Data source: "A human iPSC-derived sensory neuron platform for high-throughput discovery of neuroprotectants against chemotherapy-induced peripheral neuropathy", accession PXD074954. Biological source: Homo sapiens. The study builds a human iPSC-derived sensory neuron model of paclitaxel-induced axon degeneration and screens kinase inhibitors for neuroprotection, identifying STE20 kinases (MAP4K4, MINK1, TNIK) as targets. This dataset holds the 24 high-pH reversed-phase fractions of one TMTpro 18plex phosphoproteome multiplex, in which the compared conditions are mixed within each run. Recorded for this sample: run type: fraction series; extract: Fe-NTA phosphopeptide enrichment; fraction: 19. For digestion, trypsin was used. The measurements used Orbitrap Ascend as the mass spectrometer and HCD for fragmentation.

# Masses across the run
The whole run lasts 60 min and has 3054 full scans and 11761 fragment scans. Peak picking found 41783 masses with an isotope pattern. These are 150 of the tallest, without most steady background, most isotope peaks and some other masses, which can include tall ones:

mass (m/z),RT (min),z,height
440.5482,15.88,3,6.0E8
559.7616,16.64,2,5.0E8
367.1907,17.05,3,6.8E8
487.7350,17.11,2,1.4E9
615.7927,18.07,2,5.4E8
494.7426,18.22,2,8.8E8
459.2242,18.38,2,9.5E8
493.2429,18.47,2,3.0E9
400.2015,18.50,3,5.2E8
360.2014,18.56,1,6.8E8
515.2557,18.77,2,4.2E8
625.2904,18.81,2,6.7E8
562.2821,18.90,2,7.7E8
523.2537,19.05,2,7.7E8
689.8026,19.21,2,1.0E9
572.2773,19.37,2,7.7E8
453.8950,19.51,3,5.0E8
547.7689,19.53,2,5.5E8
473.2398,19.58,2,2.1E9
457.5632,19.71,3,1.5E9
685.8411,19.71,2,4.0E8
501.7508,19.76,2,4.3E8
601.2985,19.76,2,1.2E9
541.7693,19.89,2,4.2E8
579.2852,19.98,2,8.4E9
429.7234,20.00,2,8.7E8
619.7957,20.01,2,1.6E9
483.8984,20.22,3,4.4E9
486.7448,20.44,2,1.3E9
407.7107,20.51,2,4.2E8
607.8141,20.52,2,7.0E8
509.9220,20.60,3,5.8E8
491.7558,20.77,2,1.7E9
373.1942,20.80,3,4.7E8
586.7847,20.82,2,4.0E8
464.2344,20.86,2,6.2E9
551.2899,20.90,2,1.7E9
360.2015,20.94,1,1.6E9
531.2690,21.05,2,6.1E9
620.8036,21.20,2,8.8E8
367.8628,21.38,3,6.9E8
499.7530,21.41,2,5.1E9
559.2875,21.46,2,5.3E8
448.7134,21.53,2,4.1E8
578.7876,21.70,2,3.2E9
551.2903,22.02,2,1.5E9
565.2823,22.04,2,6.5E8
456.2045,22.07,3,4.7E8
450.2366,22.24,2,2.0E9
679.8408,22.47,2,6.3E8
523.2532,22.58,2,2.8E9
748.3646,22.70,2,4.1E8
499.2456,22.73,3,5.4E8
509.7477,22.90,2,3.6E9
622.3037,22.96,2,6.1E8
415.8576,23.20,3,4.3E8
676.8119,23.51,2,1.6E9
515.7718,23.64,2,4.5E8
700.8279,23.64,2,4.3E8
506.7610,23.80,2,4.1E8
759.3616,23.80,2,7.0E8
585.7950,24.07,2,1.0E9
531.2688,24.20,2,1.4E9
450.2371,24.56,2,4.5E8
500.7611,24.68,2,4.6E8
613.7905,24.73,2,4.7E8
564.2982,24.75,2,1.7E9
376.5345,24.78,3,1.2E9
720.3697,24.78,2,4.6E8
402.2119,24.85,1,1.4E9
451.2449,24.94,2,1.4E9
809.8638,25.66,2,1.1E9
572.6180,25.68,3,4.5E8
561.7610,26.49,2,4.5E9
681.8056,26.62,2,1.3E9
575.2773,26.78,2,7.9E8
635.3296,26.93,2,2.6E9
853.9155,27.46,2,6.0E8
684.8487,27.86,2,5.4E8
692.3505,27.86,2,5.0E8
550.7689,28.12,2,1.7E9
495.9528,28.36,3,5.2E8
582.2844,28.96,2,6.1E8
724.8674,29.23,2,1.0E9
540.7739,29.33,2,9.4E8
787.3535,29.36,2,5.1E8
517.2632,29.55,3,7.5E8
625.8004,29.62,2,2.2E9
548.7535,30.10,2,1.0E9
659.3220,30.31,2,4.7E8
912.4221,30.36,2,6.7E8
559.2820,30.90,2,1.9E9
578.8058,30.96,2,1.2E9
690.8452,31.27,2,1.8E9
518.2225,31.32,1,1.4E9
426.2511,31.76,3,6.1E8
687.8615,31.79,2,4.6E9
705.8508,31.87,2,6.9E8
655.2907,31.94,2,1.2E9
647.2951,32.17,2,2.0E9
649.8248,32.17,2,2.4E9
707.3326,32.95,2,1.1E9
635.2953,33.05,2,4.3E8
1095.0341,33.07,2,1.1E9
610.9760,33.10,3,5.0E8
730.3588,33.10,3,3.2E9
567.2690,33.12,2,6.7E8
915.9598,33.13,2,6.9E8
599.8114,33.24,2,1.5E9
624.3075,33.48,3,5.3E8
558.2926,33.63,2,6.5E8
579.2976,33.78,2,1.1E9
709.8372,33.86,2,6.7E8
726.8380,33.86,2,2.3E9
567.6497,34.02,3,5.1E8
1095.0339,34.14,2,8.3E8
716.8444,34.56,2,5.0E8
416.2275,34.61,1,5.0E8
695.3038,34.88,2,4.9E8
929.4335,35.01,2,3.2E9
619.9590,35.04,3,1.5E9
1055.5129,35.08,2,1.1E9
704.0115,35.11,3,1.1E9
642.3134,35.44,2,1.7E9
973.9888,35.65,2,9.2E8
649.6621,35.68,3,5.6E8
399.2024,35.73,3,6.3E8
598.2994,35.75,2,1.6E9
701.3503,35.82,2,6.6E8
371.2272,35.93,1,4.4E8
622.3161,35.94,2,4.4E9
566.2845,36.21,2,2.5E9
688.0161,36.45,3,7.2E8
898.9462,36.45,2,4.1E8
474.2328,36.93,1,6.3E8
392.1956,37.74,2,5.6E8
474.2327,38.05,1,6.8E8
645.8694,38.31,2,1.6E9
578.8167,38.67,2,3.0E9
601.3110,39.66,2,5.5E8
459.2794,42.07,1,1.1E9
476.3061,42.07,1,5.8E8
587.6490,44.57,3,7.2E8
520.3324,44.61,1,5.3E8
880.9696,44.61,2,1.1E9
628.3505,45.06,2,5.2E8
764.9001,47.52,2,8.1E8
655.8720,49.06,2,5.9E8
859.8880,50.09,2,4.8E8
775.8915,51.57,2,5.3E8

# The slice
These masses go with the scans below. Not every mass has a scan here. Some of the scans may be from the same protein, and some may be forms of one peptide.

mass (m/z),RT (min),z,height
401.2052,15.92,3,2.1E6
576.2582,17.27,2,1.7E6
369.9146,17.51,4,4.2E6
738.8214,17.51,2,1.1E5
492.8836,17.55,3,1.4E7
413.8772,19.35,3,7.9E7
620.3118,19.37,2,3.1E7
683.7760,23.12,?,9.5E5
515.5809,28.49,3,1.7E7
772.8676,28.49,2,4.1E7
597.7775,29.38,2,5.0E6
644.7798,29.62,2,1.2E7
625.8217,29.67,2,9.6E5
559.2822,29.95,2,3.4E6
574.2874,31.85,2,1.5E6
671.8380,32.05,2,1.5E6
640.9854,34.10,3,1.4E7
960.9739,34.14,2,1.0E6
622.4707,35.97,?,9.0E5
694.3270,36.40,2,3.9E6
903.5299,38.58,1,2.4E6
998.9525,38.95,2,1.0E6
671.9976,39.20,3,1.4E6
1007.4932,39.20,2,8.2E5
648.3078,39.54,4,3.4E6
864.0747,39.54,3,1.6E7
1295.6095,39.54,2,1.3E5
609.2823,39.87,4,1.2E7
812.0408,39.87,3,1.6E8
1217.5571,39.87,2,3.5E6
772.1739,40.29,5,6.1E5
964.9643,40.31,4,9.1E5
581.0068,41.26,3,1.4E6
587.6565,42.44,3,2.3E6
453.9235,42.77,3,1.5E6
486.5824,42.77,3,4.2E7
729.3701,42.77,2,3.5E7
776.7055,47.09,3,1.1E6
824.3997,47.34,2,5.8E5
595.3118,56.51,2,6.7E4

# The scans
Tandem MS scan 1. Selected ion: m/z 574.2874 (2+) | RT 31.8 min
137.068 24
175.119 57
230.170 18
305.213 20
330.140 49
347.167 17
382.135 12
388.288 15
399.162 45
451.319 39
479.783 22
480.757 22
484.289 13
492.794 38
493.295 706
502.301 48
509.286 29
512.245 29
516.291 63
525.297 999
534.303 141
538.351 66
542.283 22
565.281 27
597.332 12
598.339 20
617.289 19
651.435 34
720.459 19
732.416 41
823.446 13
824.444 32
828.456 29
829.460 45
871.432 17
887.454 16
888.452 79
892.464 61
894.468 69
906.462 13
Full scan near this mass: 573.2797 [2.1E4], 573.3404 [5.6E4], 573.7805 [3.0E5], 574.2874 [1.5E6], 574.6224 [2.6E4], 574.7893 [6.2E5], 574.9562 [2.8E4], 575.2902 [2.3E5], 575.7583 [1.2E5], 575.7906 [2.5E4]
Ranking: no peptide assigned

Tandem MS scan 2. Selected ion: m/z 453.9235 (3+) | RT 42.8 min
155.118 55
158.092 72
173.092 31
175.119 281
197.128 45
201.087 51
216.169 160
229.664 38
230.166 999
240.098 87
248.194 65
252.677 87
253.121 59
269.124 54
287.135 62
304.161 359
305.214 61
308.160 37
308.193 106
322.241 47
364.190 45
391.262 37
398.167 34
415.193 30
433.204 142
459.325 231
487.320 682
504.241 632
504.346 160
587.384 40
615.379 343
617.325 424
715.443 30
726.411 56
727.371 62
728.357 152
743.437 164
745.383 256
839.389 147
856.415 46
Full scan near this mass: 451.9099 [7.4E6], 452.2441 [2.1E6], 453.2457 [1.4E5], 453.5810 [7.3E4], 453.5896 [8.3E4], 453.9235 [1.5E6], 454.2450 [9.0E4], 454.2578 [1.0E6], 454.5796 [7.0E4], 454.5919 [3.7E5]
Ranking: {"(tmtpro)-S(-h2o)LQQLAEER": 0.90}
Fragment assignments: 487.320 -> b2; 504.241 -> y4; 617.325 -> y5; 304.161 -> y2; 615.379 -> b3; 175.119 -> y1; 745.383 -> y6; 459.325 -> a2; 743.437 -> b4; 728.357 -> y6-NH3; 433.204 -> y3; 158.092 -> y1-NH3; 287.135 -> y2-NH3; 727.371 -> y6-H2O; 305.214 -> tag ion; 726.411 -> b4-NH3; 201.087 -> int(AE); 856.415 -> y7-NH3; 364.190 -> y6-H2O++; 587.384 -> a3; 173.092 -> int(AE-CO); 715.443 -> a4; 415.193 -> y3-H2O

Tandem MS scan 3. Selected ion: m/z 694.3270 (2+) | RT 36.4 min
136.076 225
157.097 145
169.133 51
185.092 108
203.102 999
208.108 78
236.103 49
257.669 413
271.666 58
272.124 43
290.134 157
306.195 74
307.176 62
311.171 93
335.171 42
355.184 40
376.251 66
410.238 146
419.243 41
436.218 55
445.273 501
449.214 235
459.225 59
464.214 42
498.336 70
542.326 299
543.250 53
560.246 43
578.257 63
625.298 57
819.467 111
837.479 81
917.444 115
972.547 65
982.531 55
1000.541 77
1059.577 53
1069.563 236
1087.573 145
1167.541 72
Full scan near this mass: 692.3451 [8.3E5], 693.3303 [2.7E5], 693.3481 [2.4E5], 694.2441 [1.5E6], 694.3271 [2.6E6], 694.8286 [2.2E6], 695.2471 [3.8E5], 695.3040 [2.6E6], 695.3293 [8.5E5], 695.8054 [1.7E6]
Ranking: {"(tmtpro)-AS(ph)PPPTYSPS": 0.99}
Fragment assignments: 203.102 -> y2; 445.273 -> b2-H3PO4; 542.326 -> b3-H3PO4; 136.076 -> imm(Y); 290.134 -> y3; 1087.573 -> b8-H3PO4; 917.444 -> b6-H2O; 185.092 -> y2-H2O; 837.479 -> b6-H3PO4; 1000.541 -> b7-H3PO4; 1167.541 -> b8-H2O; 376.251 -> b1; 459.225 -> int(PPTY); 543.250 -> b2; 272.124 -> y3-H2O

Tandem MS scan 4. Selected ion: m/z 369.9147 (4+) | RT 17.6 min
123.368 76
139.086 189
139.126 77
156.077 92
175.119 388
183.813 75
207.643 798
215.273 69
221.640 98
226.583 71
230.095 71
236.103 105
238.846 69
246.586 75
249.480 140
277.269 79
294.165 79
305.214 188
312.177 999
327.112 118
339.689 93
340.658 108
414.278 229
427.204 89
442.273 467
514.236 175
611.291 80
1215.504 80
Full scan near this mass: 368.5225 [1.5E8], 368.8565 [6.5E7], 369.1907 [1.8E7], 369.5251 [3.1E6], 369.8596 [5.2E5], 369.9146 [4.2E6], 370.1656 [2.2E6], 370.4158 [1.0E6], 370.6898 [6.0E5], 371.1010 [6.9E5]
Ranking: {"(tmtpro)-HPC(cam)S(ph)PSDHR": 0.99}
Fragment assignments: 312.177 -> y2; 442.273 -> b1; 175.119 -> y1; 414.278 -> a1; 305.214 -> tag ion; 514.236 -> y4; 340.658 -> y6-H3PO4++; 221.640 -> b1++; 427.204 -> y3; 611.291 -> y5; 294.165 -> y2-H2O

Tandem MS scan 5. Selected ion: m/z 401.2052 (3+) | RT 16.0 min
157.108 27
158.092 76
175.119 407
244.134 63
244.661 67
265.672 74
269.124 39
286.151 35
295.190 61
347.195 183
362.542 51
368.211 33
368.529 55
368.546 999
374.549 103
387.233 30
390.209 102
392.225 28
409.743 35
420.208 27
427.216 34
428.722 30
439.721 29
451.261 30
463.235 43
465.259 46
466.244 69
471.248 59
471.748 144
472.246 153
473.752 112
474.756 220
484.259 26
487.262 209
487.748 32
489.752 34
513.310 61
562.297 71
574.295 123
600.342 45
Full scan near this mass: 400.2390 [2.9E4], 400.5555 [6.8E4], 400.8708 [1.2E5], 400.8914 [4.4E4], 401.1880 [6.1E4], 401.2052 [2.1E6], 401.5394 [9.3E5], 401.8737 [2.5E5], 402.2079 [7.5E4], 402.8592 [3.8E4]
Ranking: {"(tmtpro)-S(ph)RSPSQR": 0.95}
Fragment assignments: 368.546 -> parent-H3PO4+++; 175.119 -> y1; 487.262 -> y4; 574.295 -> y5; 390.209 -> y3; 158.092 -> y1-NH3; 265.672 -> b2-H3PO4++; 244.134 -> y4++; 465.259 -> b6-H3PO4++; 286.151 -> y2-NH3; 157.108 -> y1-H2O

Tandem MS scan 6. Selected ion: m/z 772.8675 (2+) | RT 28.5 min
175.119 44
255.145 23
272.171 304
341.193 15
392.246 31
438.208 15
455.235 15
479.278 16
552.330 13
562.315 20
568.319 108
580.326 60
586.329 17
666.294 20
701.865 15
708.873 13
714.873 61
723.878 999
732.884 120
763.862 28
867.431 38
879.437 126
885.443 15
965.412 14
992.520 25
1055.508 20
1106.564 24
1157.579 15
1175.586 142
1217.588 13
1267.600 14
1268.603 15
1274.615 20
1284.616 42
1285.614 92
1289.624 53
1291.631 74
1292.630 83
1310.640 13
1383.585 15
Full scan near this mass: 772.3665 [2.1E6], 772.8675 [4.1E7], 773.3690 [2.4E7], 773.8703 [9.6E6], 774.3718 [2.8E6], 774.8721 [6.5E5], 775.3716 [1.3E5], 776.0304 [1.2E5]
Ranking: {"(tmtpro)-SSTPSDINS(ph)PR": 0.99}
Fragment assignments: 723.878 -> parent-H3PO4++; 272.171 -> y2; 1175.586 -> b9-H3PO4; 879.437 -> b6; 568.319 -> y5-H3PO4; 580.326 -> b3; 175.119 -> y1; 867.431 -> y8-H3PO4; 392.246 -> b1; 763.862 -> parent-H2O++; 992.520 -> b7; 1106.564 -> b8; 255.145 -> y2-NH3; 562.315 -> b3-H2O; 666.294 -> y5; 1055.508 -> y10-H3PO4; 479.278 -> b2; 455.235 -> y4-H3PO4; 341.193 -> y3-H3PO4; 965.412 -> y8; 552.330 -> a3

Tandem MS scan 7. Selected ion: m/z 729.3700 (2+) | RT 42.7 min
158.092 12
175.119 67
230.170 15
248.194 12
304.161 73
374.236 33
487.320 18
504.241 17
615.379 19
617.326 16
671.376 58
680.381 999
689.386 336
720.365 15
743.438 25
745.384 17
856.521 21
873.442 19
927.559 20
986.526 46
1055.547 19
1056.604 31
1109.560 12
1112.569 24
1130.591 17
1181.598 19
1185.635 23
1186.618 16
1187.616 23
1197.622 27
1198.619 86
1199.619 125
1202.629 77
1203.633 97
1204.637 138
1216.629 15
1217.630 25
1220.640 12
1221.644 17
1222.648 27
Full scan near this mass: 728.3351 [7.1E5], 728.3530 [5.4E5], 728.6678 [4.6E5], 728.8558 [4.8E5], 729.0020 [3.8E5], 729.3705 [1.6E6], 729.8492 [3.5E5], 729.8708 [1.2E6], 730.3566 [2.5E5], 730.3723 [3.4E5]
Relative to scan 2, this peptide measures about 97.98 Da heavier. Recurring here: scan 2's y1, y2, y4, y5 and y6.
Ranking: {"(tmtpro)-S(ph)LQQLAEER": 0.99}
Fragment assignments: 680.381 -> parent-H3PO4++; 304.161 -> y2; 175.119 -> y1; 986.526 -> y8; 1056.604 -> b7-H3PO4; 743.438 -> b4-H3PO4; 1185.635 -> b8-H3PO4; 856.521 -> b5-H3PO4; 927.559 -> b6-H3PO4; 615.379 -> b3-H3PO4; 873.442 -> y7; 487.320 -> b2-H3PO4; 745.384 -> y6; 504.241 -> y4; 617.326 -> y5; 720.365 -> parent-H2O++; 158.092 -> y1-NH3

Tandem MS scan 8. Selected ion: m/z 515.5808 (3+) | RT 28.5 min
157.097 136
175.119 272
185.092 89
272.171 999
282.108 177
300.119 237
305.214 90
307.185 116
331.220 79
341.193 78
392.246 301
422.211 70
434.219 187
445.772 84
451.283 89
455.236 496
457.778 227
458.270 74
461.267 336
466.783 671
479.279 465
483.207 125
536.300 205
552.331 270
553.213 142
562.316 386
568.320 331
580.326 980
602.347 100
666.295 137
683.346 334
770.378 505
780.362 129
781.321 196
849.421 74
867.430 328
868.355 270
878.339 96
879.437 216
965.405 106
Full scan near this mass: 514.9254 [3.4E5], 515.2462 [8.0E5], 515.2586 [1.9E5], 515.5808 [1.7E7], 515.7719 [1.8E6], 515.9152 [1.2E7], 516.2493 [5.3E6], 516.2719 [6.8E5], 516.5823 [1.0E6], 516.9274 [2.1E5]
The same neutral mass as scan 6, at another charge and at about the same time. The peaks in common include scan 6's b1, b2, b3, b6, y1, y2, y5 and y8.
Ranking: {"(tmtpro)-SSTPSDINS(ph)PR": 0.99}
Fragment assignments: 272.171 -> y2; 580.326 -> b3; 770.378 -> y7-H3PO4; 455.236 -> y4-H3PO4; 479.279 -> b2; 562.316 -> b3-H2O; 461.267 -> b2-H2O; 683.346 -> y6-H3PO4; 568.320 -> y5-H3PO4; 867.430 -> y8-H3PO4; 392.246 -> b1; 175.119 -> y1; 868.355 -> y7; 552.331 -> a3; 300.119 -> int(PSD); 879.437 -> b6; 781.321 -> y6; 434.219 -> y8-H3PO4++; 282.108 -> int(PSD-H2O); 553.213 -> y4; 666.295 -> y5; 157.097 -> int(PS-CO); 483.207 -> y8++; 965.405 -> y8; 305.214 -> tag ion; 185.092 -> int(PS); 451.283 -> a2; 341.193 -> y3-H3PO4

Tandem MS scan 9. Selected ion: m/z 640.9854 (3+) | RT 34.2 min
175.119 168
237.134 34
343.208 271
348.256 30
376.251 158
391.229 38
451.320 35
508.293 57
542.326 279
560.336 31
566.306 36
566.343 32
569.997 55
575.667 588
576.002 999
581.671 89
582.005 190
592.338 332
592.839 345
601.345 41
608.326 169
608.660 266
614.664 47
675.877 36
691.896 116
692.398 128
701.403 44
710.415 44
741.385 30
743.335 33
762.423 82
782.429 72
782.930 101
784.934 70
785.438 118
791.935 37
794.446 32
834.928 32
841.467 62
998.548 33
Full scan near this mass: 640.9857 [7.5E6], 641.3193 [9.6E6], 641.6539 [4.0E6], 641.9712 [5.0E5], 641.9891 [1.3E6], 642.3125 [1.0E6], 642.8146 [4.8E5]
Ranking: {"(tmtpro)-APS(ph)PAPRPVPGS(ph)PAR": 0.99}
Fragment assignments: 592.839 -> y12-H3PO4++ isotope; 592.338 -> y12-H3PO4++; 542.326 -> b3-H3PO4; 343.208 -> y3; 608.660 -> parent-H3PO4+++ isotope; 608.326 -> parent-H3PO4+++; 175.119 -> y1; 376.251 -> b1; 762.423 -> y8-H3PO4; 508.293 -> y10-H3PO4++; 710.415 -> b5-H3PO4; 566.306 -> y6-H3PO4; 348.256 -> a1

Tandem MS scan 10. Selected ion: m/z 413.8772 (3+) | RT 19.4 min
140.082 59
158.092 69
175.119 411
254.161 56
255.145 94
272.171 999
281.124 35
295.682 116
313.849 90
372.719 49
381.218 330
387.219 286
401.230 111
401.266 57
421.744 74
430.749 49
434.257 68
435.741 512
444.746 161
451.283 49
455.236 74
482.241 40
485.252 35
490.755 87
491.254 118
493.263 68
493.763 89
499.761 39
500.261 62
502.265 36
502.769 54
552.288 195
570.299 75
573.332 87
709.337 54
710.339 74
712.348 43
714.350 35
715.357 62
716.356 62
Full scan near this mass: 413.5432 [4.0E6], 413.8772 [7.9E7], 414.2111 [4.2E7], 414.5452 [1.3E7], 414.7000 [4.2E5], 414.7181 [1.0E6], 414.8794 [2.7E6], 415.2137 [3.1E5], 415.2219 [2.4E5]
Ranking: {"(tmtpro)-ERPGGS(ph)PR": 0.99}
Fragment assignments: 272.171 -> y2; 435.741 -> b6-H3PO4++; 175.119 -> y1; 381.218 -> parent-H3PO4+++; 552.288 -> y6-H3PO4; 295.682 -> b2++; 401.230 -> b5++; 255.145 -> y2-NH3; 573.332 -> b2-NH3; 455.236 -> y5-H3PO4; 158.092 -> y1-NH3; 434.257 -> b1; 254.161 -> y2-H2O; 372.719 -> b4++

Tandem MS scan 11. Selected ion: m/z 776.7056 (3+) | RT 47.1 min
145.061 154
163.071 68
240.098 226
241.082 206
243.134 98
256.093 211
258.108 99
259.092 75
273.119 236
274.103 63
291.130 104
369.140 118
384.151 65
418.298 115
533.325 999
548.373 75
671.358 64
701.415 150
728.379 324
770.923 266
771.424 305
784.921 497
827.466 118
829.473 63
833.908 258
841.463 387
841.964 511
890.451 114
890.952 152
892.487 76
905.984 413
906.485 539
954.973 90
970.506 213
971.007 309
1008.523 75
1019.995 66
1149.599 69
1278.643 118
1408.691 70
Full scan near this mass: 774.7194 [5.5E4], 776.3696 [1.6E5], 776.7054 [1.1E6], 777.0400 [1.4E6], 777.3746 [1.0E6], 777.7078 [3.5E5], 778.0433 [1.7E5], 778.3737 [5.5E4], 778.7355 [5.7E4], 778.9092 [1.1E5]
Ranking: {"(tmtpro)-LDPAQS(ph)ASRENLLEEQGS": 0.70, "(tmtpro)-LDPAQSAS(ph)RENLLEEQGS": 0.25}
Same sequence; the site is what is uncertain.
Fragment assignments (top candidate): 533.325 -> b2; 906.485 -> b14-H3PO4++ isotope; 841.964 -> b13-H3PO4++ isotope; 784.921 -> b12-H3PO4++; 905.984 -> b14-H3PO4++; 841.463 -> b13-H3PO4++; 728.379 -> b11-H3PO4++; 971.007 -> b15-H3PO4++ isotope; 833.908 -> b12++; 273.119 -> y3-H2O; 240.098 -> int(EQ-H2O); 970.506 -> b15-H3PO4++; 241.082 -> int(EE-H2O); 145.061 -> y2-H2O; 890.952 -> b13++ isotope; 701.415 -> b4; 418.298 -> b1; 890.451 -> b13++; 291.130 -> y3; 258.108 -> int(EQ); 243.134 -> int(LE); 954.973 -> b14++; 259.092 -> int(EE); 163.071 -> y2; 671.358 -> b10-H3PO4++; 829.473 -> b5; 274.103 -> y3-NH3

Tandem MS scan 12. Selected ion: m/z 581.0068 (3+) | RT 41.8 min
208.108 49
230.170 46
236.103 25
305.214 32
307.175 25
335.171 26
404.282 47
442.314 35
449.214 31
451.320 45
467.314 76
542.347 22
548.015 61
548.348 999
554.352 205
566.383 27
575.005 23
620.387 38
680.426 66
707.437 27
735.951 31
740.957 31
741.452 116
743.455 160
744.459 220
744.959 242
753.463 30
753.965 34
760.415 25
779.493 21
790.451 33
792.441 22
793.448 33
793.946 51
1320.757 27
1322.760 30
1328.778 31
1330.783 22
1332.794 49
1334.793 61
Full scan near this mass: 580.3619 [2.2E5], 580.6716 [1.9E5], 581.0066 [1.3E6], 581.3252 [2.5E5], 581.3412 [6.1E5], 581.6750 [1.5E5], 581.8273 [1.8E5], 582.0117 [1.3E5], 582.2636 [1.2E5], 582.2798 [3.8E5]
Ranking: {"(tmtpro)-VSEAS(ph)K(tmtpro)K(tmtpro)": 0.25, "(tmtpro)-VS(ph)EASK(tmtpro)K(tmtpro)": 0.15}
Same sequence; the site is what is uncertain.
Fragment assignments (top candidate): 548.348 -> parent-H3PO4+++; 404.282 -> b1; 451.320 -> y1; 620.387 -> y6-H3PO4++; 442.314 -> y2++; 305.214 -> tag ion; 760.415 -> b5-H3PO4; 575.005 -> parent-H2O+++

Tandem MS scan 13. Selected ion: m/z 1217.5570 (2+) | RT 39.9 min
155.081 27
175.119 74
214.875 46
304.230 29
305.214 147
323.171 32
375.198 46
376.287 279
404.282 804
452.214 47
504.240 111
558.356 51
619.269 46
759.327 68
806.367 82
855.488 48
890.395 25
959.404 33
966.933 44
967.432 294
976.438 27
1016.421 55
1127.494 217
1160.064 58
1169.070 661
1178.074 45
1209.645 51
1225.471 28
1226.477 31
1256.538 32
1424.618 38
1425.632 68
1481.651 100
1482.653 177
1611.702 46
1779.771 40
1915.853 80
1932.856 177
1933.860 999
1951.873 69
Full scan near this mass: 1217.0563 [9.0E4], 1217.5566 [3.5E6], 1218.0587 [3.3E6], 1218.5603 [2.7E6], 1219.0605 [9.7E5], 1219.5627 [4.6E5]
Ranking: {"(tmtpro)-VPGPAEGPAEPAAEAS(ph)DEAER": 0.99}
Fragment assignments: 404.282 -> b1; 376.287 -> a1; 1127.494 -> y11-H3PO4; 1482.653 -> y15-H3PO4 isotope; 1932.856 -> y20-H3PO4; 305.214 -> tag ion; 504.240 -> y4; 1481.651 -> y15-H3PO4; 175.119 -> y1; 759.327 -> y7-H3PO4; 558.356 -> b3; 1209.645 -> b10; 855.488 -> b6; 452.214 -> int(PGPAE); 375.198 -> y3; 619.269 -> y5; 966.933 -> y20-H3PO4++; 1424.618 -> y14-H3PO4; 959.404 -> y9-H3PO4; 323.171 -> int(PGPA); 1256.538 -> y12-H3PO4; 1226.477 -> y11 isotope; 1225.471 -> y11; 155.081 -> int(PG)

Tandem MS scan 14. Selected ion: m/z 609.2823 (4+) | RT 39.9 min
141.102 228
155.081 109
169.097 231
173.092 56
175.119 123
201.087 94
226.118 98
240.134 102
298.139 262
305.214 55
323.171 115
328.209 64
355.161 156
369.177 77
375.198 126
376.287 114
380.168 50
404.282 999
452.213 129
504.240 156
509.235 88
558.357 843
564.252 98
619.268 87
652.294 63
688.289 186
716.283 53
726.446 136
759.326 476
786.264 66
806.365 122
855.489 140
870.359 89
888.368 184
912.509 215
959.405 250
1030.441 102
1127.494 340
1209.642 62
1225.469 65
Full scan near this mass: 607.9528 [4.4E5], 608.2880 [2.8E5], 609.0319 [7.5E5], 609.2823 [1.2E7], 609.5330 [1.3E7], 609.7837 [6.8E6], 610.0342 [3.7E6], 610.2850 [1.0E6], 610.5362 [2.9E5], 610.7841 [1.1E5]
Same neutral mass as scan 13, at another charge and at about the same time. Shared peaks include that scan's b3, b6, b10, y1, y3, y4, y5 and y11.
Ranking: {"(tmtpro)-VPGPAEGPAEPAAEAS(ph)DEAER": 0.99}
Fragment assignments: 404.282 -> b1; 558.357 -> b3; 759.326 -> y7-H3PO4; 1127.494 -> y11-H3PO4; 298.139 -> int(PAE); 959.405 -> y9-H3PO4; 169.097 -> int(PA); 141.102 -> int(PA-CO); 912.509 -> b7; 688.289 -> y6-H3PO4; 888.368 -> y8-H3PO4; 355.161 -> int(GPAE); 504.240 -> y4; 855.489 -> b6; 726.446 -> b5; 452.213 -> int(PGPAE); 375.198 -> y3; 175.119 -> y1; 323.171 -> int(PGPA); 376.287 -> a1; 155.081 -> int(PG); 1030.441 -> y10-H3PO4; 240.134 -> int(PAA); 226.118 -> int(GPA); 564.252 -> y11-H3PO4++; 201.087 -> int(AE); 509.235 -> int(PGPAEG); 619.268 -> y5; 369.177 -> int(AEPA); 786.264 -> y6; 1225.469 -> y11; 1209.642 -> b10; 173.092 -> int(AE-CO); 305.214 -> tag ion; 380.168 -> y7-H3PO4++

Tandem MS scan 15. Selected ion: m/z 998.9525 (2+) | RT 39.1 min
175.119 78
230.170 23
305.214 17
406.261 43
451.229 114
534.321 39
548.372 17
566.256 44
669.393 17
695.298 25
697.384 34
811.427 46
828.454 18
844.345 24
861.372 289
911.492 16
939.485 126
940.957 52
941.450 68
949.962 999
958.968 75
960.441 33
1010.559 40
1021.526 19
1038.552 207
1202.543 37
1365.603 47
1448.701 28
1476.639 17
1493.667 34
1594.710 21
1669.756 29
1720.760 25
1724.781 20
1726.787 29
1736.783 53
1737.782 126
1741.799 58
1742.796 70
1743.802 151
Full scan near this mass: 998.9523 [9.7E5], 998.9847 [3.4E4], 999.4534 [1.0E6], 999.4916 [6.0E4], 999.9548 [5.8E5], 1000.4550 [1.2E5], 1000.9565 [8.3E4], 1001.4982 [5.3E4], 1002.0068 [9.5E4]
Ranking: {"(tmtpro)-TQYNQVPS(ph)EDFER": 0.99}
Fragment assignments: 949.962 -> parent-H3PO4++; 861.372 -> y7-H3PO4; 1038.552 -> b6; 939.485 -> b5; 451.229 -> y3; 175.119 -> y1; 1365.603 -> y11-H3PO4; 811.427 -> b4; 566.256 -> y4; 406.261 -> b1; 1010.559 -> a6; 534.321 -> b2; 1202.543 -> y10-H3PO4; 697.384 -> b3; 1493.667 -> y12-H3PO4; 960.441 -> y8-H3PO4; 1448.701 -> b10-H3PO4; 695.298 -> y5; 1021.526 -> b6-NH3; 669.393 -> a3; 305.214 -> tag ion; 911.492 -> a5

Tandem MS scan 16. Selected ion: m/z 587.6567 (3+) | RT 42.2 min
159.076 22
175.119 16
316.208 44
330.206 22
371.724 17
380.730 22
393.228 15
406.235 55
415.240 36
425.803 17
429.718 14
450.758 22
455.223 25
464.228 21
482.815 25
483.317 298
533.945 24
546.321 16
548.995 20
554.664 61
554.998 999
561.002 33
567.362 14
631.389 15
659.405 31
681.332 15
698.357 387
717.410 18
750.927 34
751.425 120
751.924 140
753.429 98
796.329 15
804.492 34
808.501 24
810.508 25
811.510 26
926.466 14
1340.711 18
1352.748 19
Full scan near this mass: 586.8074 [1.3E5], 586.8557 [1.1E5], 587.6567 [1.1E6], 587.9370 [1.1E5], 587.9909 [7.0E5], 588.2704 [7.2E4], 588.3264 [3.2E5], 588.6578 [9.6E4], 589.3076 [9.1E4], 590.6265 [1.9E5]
Ranking: {"(tmtpro)-K(tmtpro)LDPAQS(ph)ASR": 0.55, "(tmtpro)-K(tmtpro)LDPAQSAS(ph)R": 0.45}
Same sequence; the site is what is uncertain.
Fragment assignments (top candidate): 554.998 -> parent-H3PO4+++; 698.357 -> y7-H3PO4; 483.317 -> b3++; 159.076 -> int(AS); 425.803 -> b2++; 175.119 -> y1; 796.329 -> y7; 631.389 -> b6++; 926.466 -> y9-H3PO4; 567.362 -> b5++

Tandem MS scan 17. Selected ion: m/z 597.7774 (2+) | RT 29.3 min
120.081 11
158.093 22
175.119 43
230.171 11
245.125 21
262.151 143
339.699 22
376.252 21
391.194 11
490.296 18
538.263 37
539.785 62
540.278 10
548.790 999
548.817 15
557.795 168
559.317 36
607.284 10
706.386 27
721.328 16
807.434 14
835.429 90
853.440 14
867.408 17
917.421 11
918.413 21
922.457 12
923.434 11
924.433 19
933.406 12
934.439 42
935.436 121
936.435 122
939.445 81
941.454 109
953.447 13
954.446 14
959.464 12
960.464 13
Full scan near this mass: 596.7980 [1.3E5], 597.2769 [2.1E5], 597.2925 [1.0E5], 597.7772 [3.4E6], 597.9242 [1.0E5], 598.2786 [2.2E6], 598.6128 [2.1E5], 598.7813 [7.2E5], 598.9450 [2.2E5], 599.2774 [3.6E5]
Ranking: {"(tmtpro)-ANS(ph)FESR": 0.99}
Fragment assignments: 548.790 -> parent-H3PO4++; 262.151 -> y2; 835.429 -> b5-H3PO4; 175.119 -> y1; 538.263 -> y4; 559.317 -> b3-H3PO4; 706.386 -> b4-H3PO4; 158.093 -> y1-NH3; 245.125 -> y2-NH3; 376.252 -> b1; 490.296 -> b2; 721.328 -> y6-H3PO4; 922.457 -> b6-H3PO4; 933.406 -> b5; 120.081 -> imm(F); 391.194 -> y3; 607.284 -> y5-H3PO4

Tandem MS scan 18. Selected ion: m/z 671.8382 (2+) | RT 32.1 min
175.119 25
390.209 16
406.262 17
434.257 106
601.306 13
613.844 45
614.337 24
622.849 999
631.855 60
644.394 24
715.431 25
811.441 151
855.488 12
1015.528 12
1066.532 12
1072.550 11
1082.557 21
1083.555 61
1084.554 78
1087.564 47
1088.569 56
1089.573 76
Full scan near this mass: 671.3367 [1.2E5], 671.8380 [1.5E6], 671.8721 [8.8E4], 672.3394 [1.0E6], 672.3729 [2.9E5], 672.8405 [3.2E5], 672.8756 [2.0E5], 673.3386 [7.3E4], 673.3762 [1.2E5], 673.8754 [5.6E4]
Ranking: {"(tmtpro)-EPIAAS(ph)TNR": 0.98}
Fragment assignments: 622.849 -> parent-H3PO4++; 811.441 -> y8-H3PO4; 434.257 -> b1; 715.431 -> b4; 175.119 -> y1; 644.394 -> b3; 406.262 -> a1; 390.209 -> y3; 601.306 -> y6-H3PO4; 855.488 -> b6-H3PO4

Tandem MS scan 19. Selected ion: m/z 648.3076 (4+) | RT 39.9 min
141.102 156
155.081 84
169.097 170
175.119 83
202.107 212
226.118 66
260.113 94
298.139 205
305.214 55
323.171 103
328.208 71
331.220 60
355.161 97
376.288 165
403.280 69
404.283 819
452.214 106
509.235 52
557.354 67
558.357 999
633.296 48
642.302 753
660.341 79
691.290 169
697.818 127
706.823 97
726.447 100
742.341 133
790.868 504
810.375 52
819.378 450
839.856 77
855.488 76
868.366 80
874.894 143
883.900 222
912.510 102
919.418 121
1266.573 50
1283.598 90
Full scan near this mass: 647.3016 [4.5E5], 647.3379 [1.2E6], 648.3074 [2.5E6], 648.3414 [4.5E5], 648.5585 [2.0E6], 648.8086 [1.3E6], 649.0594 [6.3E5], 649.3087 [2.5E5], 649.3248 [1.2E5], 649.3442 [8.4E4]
Compared with scan 14, this peptide measures about 156.10 Da heavier. Shared peaks include that scan's b1, b3, b5, b6, b7 and y1. Moved by the same mass: scan 14's y4 to 660.341 (y5 here).
Ranking: {"(tmtpro)-VPGPAEGPAEPAAEAS(ph)DEAERR": 0.99}
Fragment assignments: 558.357 -> b3; 404.283 -> b1; 642.302 -> y12-H3PO4++; 790.868 -> y15-H3PO4++; 819.378 -> y16-H3PO4++; 883.900 -> y17-H3PO4++; 298.139 -> int(PAE); 169.097 -> int(PA); 691.290 -> y12++; 376.288 -> a1; 141.102 -> int(PA-CO); 742.341 -> y14-H3PO4++; 919.418 -> y18-H3PO4++; 452.214 -> int(PGPAE); 323.171 -> int(PGPA); 912.510 -> b7; 726.447 -> b5; 355.161 -> int(GPAE); 706.823 -> y13-H3PO4++; 1283.598 -> y12-H3PO4; 155.081 -> int(PG); 175.119 -> y1; 868.366 -> y16++; 660.341 -> y5; 839.856 -> y15++; 855.488 -> b6; 226.118 -> int(GPA); 331.220 -> y2; 305.214 -> tag ion; 509.235 -> int(PGPAEG)

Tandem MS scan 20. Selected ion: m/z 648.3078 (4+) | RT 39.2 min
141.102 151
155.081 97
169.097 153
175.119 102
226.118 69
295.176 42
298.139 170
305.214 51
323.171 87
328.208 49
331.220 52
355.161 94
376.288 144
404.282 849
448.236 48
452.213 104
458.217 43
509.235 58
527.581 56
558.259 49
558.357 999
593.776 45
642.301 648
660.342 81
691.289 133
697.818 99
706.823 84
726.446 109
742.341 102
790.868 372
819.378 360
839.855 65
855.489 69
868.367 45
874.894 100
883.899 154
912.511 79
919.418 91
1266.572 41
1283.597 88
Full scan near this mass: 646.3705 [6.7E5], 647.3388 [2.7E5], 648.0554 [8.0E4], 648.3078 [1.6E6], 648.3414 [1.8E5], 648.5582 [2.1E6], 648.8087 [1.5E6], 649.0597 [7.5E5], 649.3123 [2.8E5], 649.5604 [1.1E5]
The same precursor as scan 19. Recurring here: that scan's b6, b7, y1, y2, y5, y12++, y15++ and y16++.
Ranking: {"(tmtpro)-VPGPAEGPAEPAAEAS(ph)DEAERR": 0.99}
Fragment assignments: 558.357 -> b3; 404.282 -> b1; 642.301 -> y12-H3PO4++; 790.868 -> y15-H3PO4++; 819.378 -> y16-H3PO4++; 298.139 -> int(PAE); 883.899 -> y17-H3PO4++; 169.097 -> int(PA); 141.102 -> int(PA-CO); 376.288 -> a1; 691.289 -> y12++; 726.446 -> b5; 452.213 -> int(PGPAE); 742.341 -> y14-H3PO4++; 175.119 -> y1; 155.081 -> int(PG); 355.161 -> int(GPAE); 919.418 -> y18-H3PO4++; 1283.597 -> y12-H3PO4; 323.171 -> int(PGPA); 706.823 -> y13-H3PO4++; 660.342 -> y5; 912.511 -> b7; 855.489 -> b6; 226.118 -> int(GPA); 839.855 -> y15++; 509.235 -> int(PGPAEG); 331.220 -> y2; 305.214 -> tag ion; 558.259 -> y10-H3PO4++; 868.367 -> y16++; 593.776 -> y11-H3PO4++; 458.217 -> y8-H3PO4++

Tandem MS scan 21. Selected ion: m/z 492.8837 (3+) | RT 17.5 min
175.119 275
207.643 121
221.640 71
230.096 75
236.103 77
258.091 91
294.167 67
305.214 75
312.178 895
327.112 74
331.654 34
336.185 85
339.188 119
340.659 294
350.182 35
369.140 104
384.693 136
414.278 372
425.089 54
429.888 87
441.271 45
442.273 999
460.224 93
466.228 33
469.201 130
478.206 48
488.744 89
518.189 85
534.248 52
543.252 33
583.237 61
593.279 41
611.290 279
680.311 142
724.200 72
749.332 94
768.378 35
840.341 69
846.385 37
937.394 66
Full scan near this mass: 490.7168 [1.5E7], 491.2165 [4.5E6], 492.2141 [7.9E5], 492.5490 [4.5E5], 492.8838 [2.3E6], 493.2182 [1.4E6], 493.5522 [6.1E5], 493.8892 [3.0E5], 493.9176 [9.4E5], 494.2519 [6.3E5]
Same neutral mass as scan 4, in a different charge state and at about the same time. The peaks in common include that scan's b1, b1++, y1, y2 and y5.
Ranking: {"(tmtpro)-HPC(cam)S(ph)PSDHR": 0.99}
Fragment assignments: 442.273 -> b1; 312.178 -> y2; 414.278 -> a1; 340.659 -> y6-H3PO4++; 611.290 -> y5; 175.119 -> y1; 680.311 -> y6-H3PO4; 384.693 -> b4-H3PO4++; 469.201 -> y8-H3PO4++; 460.224 -> parent-H3PO4+++; 258.091 -> int(PC(cam)); 518.189 -> y8++; 305.214 -> tag ion; 230.096 -> int(PC(cam)-CO); 724.200 -> int(PC(cam)S(ph)PSD); 221.640 -> b1++; 840.341 -> y7-H3PO4; 294.167 -> y2-H2O; 937.394 -> y8-H3PO4; 583.237 -> b7++; 425.089 -> int(PC(cam)S(ph)); 534.248 -> b7-H3PO4++; 593.279 -> y5-H2O; 350.182 -> b3++; 768.378 -> b4-H3PO4

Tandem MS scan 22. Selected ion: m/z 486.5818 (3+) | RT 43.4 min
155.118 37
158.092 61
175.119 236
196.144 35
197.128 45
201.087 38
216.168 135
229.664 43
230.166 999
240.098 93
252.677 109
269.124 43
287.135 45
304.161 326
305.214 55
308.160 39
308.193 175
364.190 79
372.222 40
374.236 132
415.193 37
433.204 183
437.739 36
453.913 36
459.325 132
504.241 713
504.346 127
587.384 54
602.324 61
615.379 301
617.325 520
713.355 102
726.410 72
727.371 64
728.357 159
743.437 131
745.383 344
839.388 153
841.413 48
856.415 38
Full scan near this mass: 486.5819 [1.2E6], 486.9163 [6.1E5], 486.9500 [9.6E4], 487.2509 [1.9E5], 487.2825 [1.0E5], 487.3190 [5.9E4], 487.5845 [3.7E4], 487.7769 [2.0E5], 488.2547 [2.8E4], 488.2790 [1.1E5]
Same neutral mass as scan 7, in a different charge state. Recurring here: that scan's y1, y2, y4, y5 and y6.
Ranking: {"(tmtpro)-S(ph)LQQLAEER": 0.99}
Fragment assignments: 504.241 -> y4; 617.325 -> y5; 745.383 -> y6; 304.161 -> y2; 615.379 -> b3-H3PO4; 175.119 -> y1; 433.204 -> y3; 728.357 -> y6-NH3; 743.437 -> b4-H3PO4; 713.355 -> b3; 364.190 -> y6-H2O++; 727.371 -> y6-H2O; 158.092 -> y1-NH3; 305.214 -> tag ion; 841.413 -> b4; 287.135 -> y2-NH3; 856.415 -> y7-NH3; 201.087 -> int(AE); 415.193 -> y3-H2O

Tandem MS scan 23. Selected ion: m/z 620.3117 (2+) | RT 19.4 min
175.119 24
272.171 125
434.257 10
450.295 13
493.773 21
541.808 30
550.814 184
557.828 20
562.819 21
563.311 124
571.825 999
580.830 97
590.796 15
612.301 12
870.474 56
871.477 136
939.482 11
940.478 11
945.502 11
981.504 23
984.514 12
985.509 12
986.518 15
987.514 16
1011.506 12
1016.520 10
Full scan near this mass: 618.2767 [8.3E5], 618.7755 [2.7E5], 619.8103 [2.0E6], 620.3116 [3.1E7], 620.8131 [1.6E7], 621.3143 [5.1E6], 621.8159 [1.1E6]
Same neutral mass as scan 10, at another charge and at about the same time. Recurring here: scan 10's b1, y1 and y2.
Ranking: {"(tmtpro)-ERPGGS(ph)PR": 0.90}
Fragment assignments: 272.171 -> y2; 870.474 -> b6-H3PO4; 175.119 -> y1; 434.257 -> b1

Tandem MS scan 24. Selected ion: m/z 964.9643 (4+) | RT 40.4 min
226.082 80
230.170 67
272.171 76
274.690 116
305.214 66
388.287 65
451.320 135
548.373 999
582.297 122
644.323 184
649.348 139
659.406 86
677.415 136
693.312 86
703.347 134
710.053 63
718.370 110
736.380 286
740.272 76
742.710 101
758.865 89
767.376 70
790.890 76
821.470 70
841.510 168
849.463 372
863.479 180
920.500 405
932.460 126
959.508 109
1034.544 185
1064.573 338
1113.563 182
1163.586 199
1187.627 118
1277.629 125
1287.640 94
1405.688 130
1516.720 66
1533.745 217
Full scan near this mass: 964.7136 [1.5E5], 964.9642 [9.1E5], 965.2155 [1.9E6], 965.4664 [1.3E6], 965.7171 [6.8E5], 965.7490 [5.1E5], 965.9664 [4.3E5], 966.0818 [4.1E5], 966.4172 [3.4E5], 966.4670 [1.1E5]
Ranking: {"(tmtpro)-TENSLANENQQPIK(tmtpro)S(ph)EPES(ph)EGEEPK(tmtpro)": 0.99}
Fragment assignments: 548.373 -> y2; 920.500 -> b6; 849.463 -> b5; 736.380 -> b4; 1533.745 -> b11; 1163.586 -> b8; 1034.544 -> b7; 644.323 -> y9-H3PO4++; 1113.563 -> y14-H3PO4++; 863.479 -> y5; 649.348 -> b3; 677.415 -> y3; 451.320 -> y1; 1405.688 -> b10; 1277.629 -> b9; 1187.627 -> b16-H3PO4++; 274.690 -> y2++; 718.370 -> b4-H2O; 1287.640 -> y9-H3PO4; 693.312 -> y9++; 659.406 -> y3-H2O; 821.470 -> a5; 1516.720 -> b11-NH3; 305.214 -> tag ion

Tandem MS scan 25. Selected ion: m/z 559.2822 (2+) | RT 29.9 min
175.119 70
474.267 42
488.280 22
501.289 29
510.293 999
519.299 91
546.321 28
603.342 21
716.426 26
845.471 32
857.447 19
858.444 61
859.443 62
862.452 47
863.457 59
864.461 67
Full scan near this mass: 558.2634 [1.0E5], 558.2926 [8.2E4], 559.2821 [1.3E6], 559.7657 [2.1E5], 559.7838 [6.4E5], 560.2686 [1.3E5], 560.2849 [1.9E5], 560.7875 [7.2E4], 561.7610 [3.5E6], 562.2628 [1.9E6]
Ranking: {"(tmtpro)-S(ph)ATGLER": 0.65, "(tmtpro)-SAT(ph)GLER": 0.30}
Same sequence; the site is what is uncertain.
Fragment assignments (top candidate): 510.293 -> parent-H3PO4++; 175.119 -> y1; 474.267 -> y4; 845.471 -> b6-H3PO4; 546.321 -> b3-H3PO4; 716.426 -> b5-H3PO4; 603.342 -> b4-H3PO4

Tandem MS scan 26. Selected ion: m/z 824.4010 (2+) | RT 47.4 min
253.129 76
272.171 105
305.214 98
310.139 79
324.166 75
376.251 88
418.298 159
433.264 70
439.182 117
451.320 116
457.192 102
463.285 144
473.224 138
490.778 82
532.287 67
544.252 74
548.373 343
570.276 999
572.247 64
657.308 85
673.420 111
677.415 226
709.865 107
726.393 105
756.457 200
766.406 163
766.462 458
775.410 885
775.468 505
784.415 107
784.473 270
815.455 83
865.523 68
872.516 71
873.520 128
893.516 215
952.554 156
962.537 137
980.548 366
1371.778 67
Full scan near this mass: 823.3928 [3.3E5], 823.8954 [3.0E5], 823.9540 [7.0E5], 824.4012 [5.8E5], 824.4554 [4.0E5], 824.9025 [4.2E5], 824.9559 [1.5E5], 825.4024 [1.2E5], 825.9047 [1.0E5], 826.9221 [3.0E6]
Ranking: {"(tmtpro)-ASPLT(ph)HSPPDEL": 0.95}
Fragment assignments: 570.276 -> y5; 775.410 -> parent-H3PO4++; 980.548 -> b7-H3PO4; 893.516 -> b6-H3PO4; 756.457 -> b5-H3PO4; 463.285 -> b2; 473.224 -> y4; 439.182 -> int(PPDE); 673.420 -> b4; 709.865 -> b11-H3PO4++; 305.214 -> tag ion; 376.251 -> b1; 657.308 -> y6; 490.778 -> b7-H3PO4++; 310.139 -> int(PPD)

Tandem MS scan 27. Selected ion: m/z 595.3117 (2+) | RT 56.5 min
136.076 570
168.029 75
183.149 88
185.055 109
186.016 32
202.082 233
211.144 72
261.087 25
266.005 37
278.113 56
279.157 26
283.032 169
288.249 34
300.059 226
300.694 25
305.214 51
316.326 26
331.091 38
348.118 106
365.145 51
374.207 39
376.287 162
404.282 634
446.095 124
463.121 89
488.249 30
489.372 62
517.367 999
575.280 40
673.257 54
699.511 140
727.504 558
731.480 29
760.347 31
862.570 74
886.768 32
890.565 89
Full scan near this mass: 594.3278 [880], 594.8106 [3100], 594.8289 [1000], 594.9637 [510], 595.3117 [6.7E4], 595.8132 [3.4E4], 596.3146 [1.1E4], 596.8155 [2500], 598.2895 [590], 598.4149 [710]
Ranking: {"(tmtpro)-VIPLYNS(ph)": 0.98}
Fragment assignments: 517.367 -> b2; 404.282 -> b1; 136.076 -> imm(Y); 727.504 -> b4; 202.082 -> y2-H3PO4; 300.059 -> y2; 283.032 -> y2-NH3; 376.287 -> a1; 699.511 -> a4; 446.095 -> y3-NH3; 463.121 -> y3; 890.565 -> b5; 183.149 -> int(IP-CO); 862.570 -> a5; 211.144 -> int(IP); 489.372 -> a2; 278.113 -> int(YN); 673.257 -> y5; 365.145 -> y3-H3PO4; 305.214 -> tag ion; 575.280 -> y5-H3PO4; 374.207 -> int(PLY); 186.016 -> y1; 488.249 -> int(PLYN)

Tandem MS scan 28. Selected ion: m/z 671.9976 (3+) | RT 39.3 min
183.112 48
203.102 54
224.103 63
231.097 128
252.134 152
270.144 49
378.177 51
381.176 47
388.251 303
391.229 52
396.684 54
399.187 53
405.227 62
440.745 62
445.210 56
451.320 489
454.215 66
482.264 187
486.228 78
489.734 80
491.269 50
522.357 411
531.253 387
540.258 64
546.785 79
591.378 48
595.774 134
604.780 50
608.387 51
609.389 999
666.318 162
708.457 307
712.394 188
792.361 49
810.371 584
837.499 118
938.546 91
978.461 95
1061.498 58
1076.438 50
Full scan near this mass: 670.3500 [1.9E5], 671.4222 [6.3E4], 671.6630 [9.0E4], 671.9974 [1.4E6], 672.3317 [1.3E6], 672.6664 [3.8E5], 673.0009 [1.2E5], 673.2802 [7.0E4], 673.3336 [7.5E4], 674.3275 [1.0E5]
Ranking: {"(tmtpro)-T(ph)PTGS(ph)PATEVSAK(tmtpro)": 0.85, "(tmtpro)-T(ph)PT(ph)GSPATEVSAK(tmtpro)": 0.15}
Same sequence; the site is what is uncertain.
Fragment assignments (top candidate): 609.389 -> y3; 810.371 -> b5-H3PO4; 451.320 -> y1; 522.357 -> y2; 708.457 -> y4; 666.318 -> parent-NH3+++; 252.134 -> int(PAT-H2O); 231.097 -> int(TE); 837.499 -> y5; 978.461 -> b7-H3PO4; 938.546 -> y6; 486.228 -> b1; 203.102 -> int(TE-CO); 399.187 -> int(PATE); 1076.438 -> b7; 270.144 -> int(PAT); 591.378 -> y3-H2O

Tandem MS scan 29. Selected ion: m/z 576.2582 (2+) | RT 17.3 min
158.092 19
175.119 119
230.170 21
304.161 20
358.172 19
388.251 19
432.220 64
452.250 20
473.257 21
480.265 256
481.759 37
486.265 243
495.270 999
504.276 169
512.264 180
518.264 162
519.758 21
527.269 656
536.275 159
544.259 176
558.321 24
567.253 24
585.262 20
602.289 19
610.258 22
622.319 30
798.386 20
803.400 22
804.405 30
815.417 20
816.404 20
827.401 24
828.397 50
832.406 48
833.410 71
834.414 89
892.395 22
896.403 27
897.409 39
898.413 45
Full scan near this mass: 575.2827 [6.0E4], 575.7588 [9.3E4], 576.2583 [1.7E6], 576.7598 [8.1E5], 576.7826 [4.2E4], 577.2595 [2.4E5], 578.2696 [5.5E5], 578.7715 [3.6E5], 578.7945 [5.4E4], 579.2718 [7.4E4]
Ranking: none found

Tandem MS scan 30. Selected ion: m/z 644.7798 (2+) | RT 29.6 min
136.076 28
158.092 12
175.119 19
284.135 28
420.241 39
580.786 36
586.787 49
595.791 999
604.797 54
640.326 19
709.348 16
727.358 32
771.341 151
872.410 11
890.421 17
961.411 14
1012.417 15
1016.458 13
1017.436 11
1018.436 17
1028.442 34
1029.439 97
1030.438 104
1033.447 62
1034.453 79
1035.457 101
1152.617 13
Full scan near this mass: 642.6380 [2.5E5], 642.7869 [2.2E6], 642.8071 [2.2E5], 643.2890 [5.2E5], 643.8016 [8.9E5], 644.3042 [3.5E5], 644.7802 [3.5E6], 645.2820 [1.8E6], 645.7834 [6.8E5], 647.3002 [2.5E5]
Ranking: {"(tmtpro)-DGYSYGS(ph)R": 0.98}
Fragment assignments: 595.791 -> parent-H3PO4++; 771.341 -> y7-H3PO4; 420.241 -> b1; 727.358 -> b4; 136.076 -> imm(Y); 175.119 -> y1; 640.326 -> b3; 890.421 -> b5; 709.348 -> b4-H2O; 1016.458 -> b7-H3PO4; 158.092 -> y1-NH3; 872.410 -> b5-H2O

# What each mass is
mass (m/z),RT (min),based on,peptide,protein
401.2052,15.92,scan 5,(tmtpro)-S(ph)RSPSQR,SRSF12
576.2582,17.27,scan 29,unassigned,-
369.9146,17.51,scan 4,(tmtpro)-HPC(cam)S(ph)PSDHR,SRSF12
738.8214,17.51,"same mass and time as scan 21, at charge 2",(tmtpro)-HPC(cam)S(ph)PSDHR,SRSF12
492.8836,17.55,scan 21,(tmtpro)-HPC(cam)S(ph)PSDHR,SRSF12
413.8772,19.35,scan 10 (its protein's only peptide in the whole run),(tmtpro)-ERPGGS(ph)PR,ZNF696 (rests on one peptide)
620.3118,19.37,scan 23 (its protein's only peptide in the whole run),(tmtpro)-ERPGGS(ph)PR,ZNF696 (rests on one peptide)
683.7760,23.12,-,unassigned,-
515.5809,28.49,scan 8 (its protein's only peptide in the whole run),(tmtpro)-SSTPSDINS(ph)PR,KAZN (rests on one peptide)
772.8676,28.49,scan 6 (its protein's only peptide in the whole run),(tmtpro)-SSTPSDINS(ph)PR,KAZN (rests on one peptide)
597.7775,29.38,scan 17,(tmtpro)-ANS(ph)FESR,RICTOR
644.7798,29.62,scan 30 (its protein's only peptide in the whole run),(tmtpro)-DGYSYGS(ph)R,SRSF6 (rests on one peptide)
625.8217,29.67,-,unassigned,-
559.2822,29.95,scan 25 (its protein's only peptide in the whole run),(tmtpro)-S(ph)ATGLER (site uncertain),INPP4A (rests on one peptide)
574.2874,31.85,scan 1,unassigned,-
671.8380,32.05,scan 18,(tmtpro)-EPIAAS(ph)TNR,SPTAN1
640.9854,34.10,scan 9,(tmtpro)-APS(ph)PAPRPVPGS(ph)PAR,CROCC
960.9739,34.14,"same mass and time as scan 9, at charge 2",(tmtpro)-APS(ph)PAPRPVPGS(ph)PAR,CROCC
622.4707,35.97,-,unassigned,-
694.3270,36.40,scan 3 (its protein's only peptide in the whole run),(tmtpro)-AS(ph)PPPTYSPS,TTYH2 (rests on one peptide)
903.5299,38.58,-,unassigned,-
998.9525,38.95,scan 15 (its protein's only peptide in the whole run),(tmtpro)-TQYNQVPS(ph)EDFER,CXADR (rests on one peptide)
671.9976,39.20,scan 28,(tmtpro)-T(ph)PTGS(ph)PATEVSAK(tmtpro) (site uncertain),KDM2B
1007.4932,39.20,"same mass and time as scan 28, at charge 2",(tmtpro)-T(ph)PTGS(ph)PATEVSAK(tmtpro) (site uncertain),KDM2B
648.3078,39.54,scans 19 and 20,(tmtpro)-VPGPAEGPAEPAAEAS(ph)DEAERR,TMEM132A
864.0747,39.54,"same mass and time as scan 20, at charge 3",(tmtpro)-VPGPAEGPAEPAAEAS(ph)DEAERR,TMEM132A
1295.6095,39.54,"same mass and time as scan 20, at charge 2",(tmtpro)-VPGPAEGPAEPAAEAS(ph)DEAERR,TMEM132A
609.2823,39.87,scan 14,(tmtpro)-VPGPAEGPAEPAAEAS(ph)DEAER,TMEM132A
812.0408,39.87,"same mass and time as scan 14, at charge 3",(tmtpro)-VPGPAEGPAEPAAEAS(ph)DEAER,TMEM132A
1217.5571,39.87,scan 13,(tmtpro)-VPGPAEGPAEPAAEAS(ph)DEAER,TMEM132A
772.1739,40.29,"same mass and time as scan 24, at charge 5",(tmtpro)-TENSLANENQQPIK(tmtpro)S(ph)EPES(ph)EGEEPK(tmtpro),KDM2B
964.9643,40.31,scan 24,(tmtpro)-TENSLANENQQPIK(tmtpro)S(ph)EPES(ph)EGEEPK(tmtpro),KDM2B
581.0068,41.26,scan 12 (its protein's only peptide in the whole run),(tmtpro)-VSEAS(ph)K(tmtpro)K(tmtpro) (only a guess),"NOTCH1, if the peptide is right (rests on one peptide)"
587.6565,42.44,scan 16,(tmtpro)-K(tmtpro)LDPAQS(ph)ASR (site uncertain),SPTAN1
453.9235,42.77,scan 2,(tmtpro)-S(-h2o)LQQLAEER,SPTAN1
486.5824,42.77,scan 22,(tmtpro)-S(ph)LQQLAEER,SPTAN1
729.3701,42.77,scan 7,(tmtpro)-S(ph)LQQLAEER,SPTAN1
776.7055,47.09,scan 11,(tmtpro)-LDPAQS(ph)ASRENLLEEQGS (site uncertain),SPTAN1
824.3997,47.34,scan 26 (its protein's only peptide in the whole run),(tmtpro)-ASPLT(ph)HSPPDEL,CNPY3 (rests on one peptide)
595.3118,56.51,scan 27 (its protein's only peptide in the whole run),(tmtpro)-VIPLYNS(ph),MUL1 (rests on one peptide)

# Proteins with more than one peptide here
- Scans 2, 7, 11, 16, 18 and 22: 4 peptides of Spectrin alpha chain, non-erythrocytic 1 (SPTAN1, Q13813). These scans cover residues 804-812, 1023-1041 and 1217-1225 of its 2472 residues.
- Scans 4, 5 and 21: 2 peptides of Serine/arginine-rich splicing factor 12 (SRSF12, Q8WXF0). These scans cover residues 102-110 and 112-118 of its 261 residues.
- Scans 13, 14, 19 and 20: 2 peptides of Transmembrane protein 132A (TMEM132A, Q24JP5). These scans cover residues 514-535 of its 1023 residues.
- Scans 24 and 28: 2 peptides of Lysine-specific demethylase 2B (KDM2B, Q8NHM5). These scans cover residues 493-505 and 961-985 of its 1336 residues.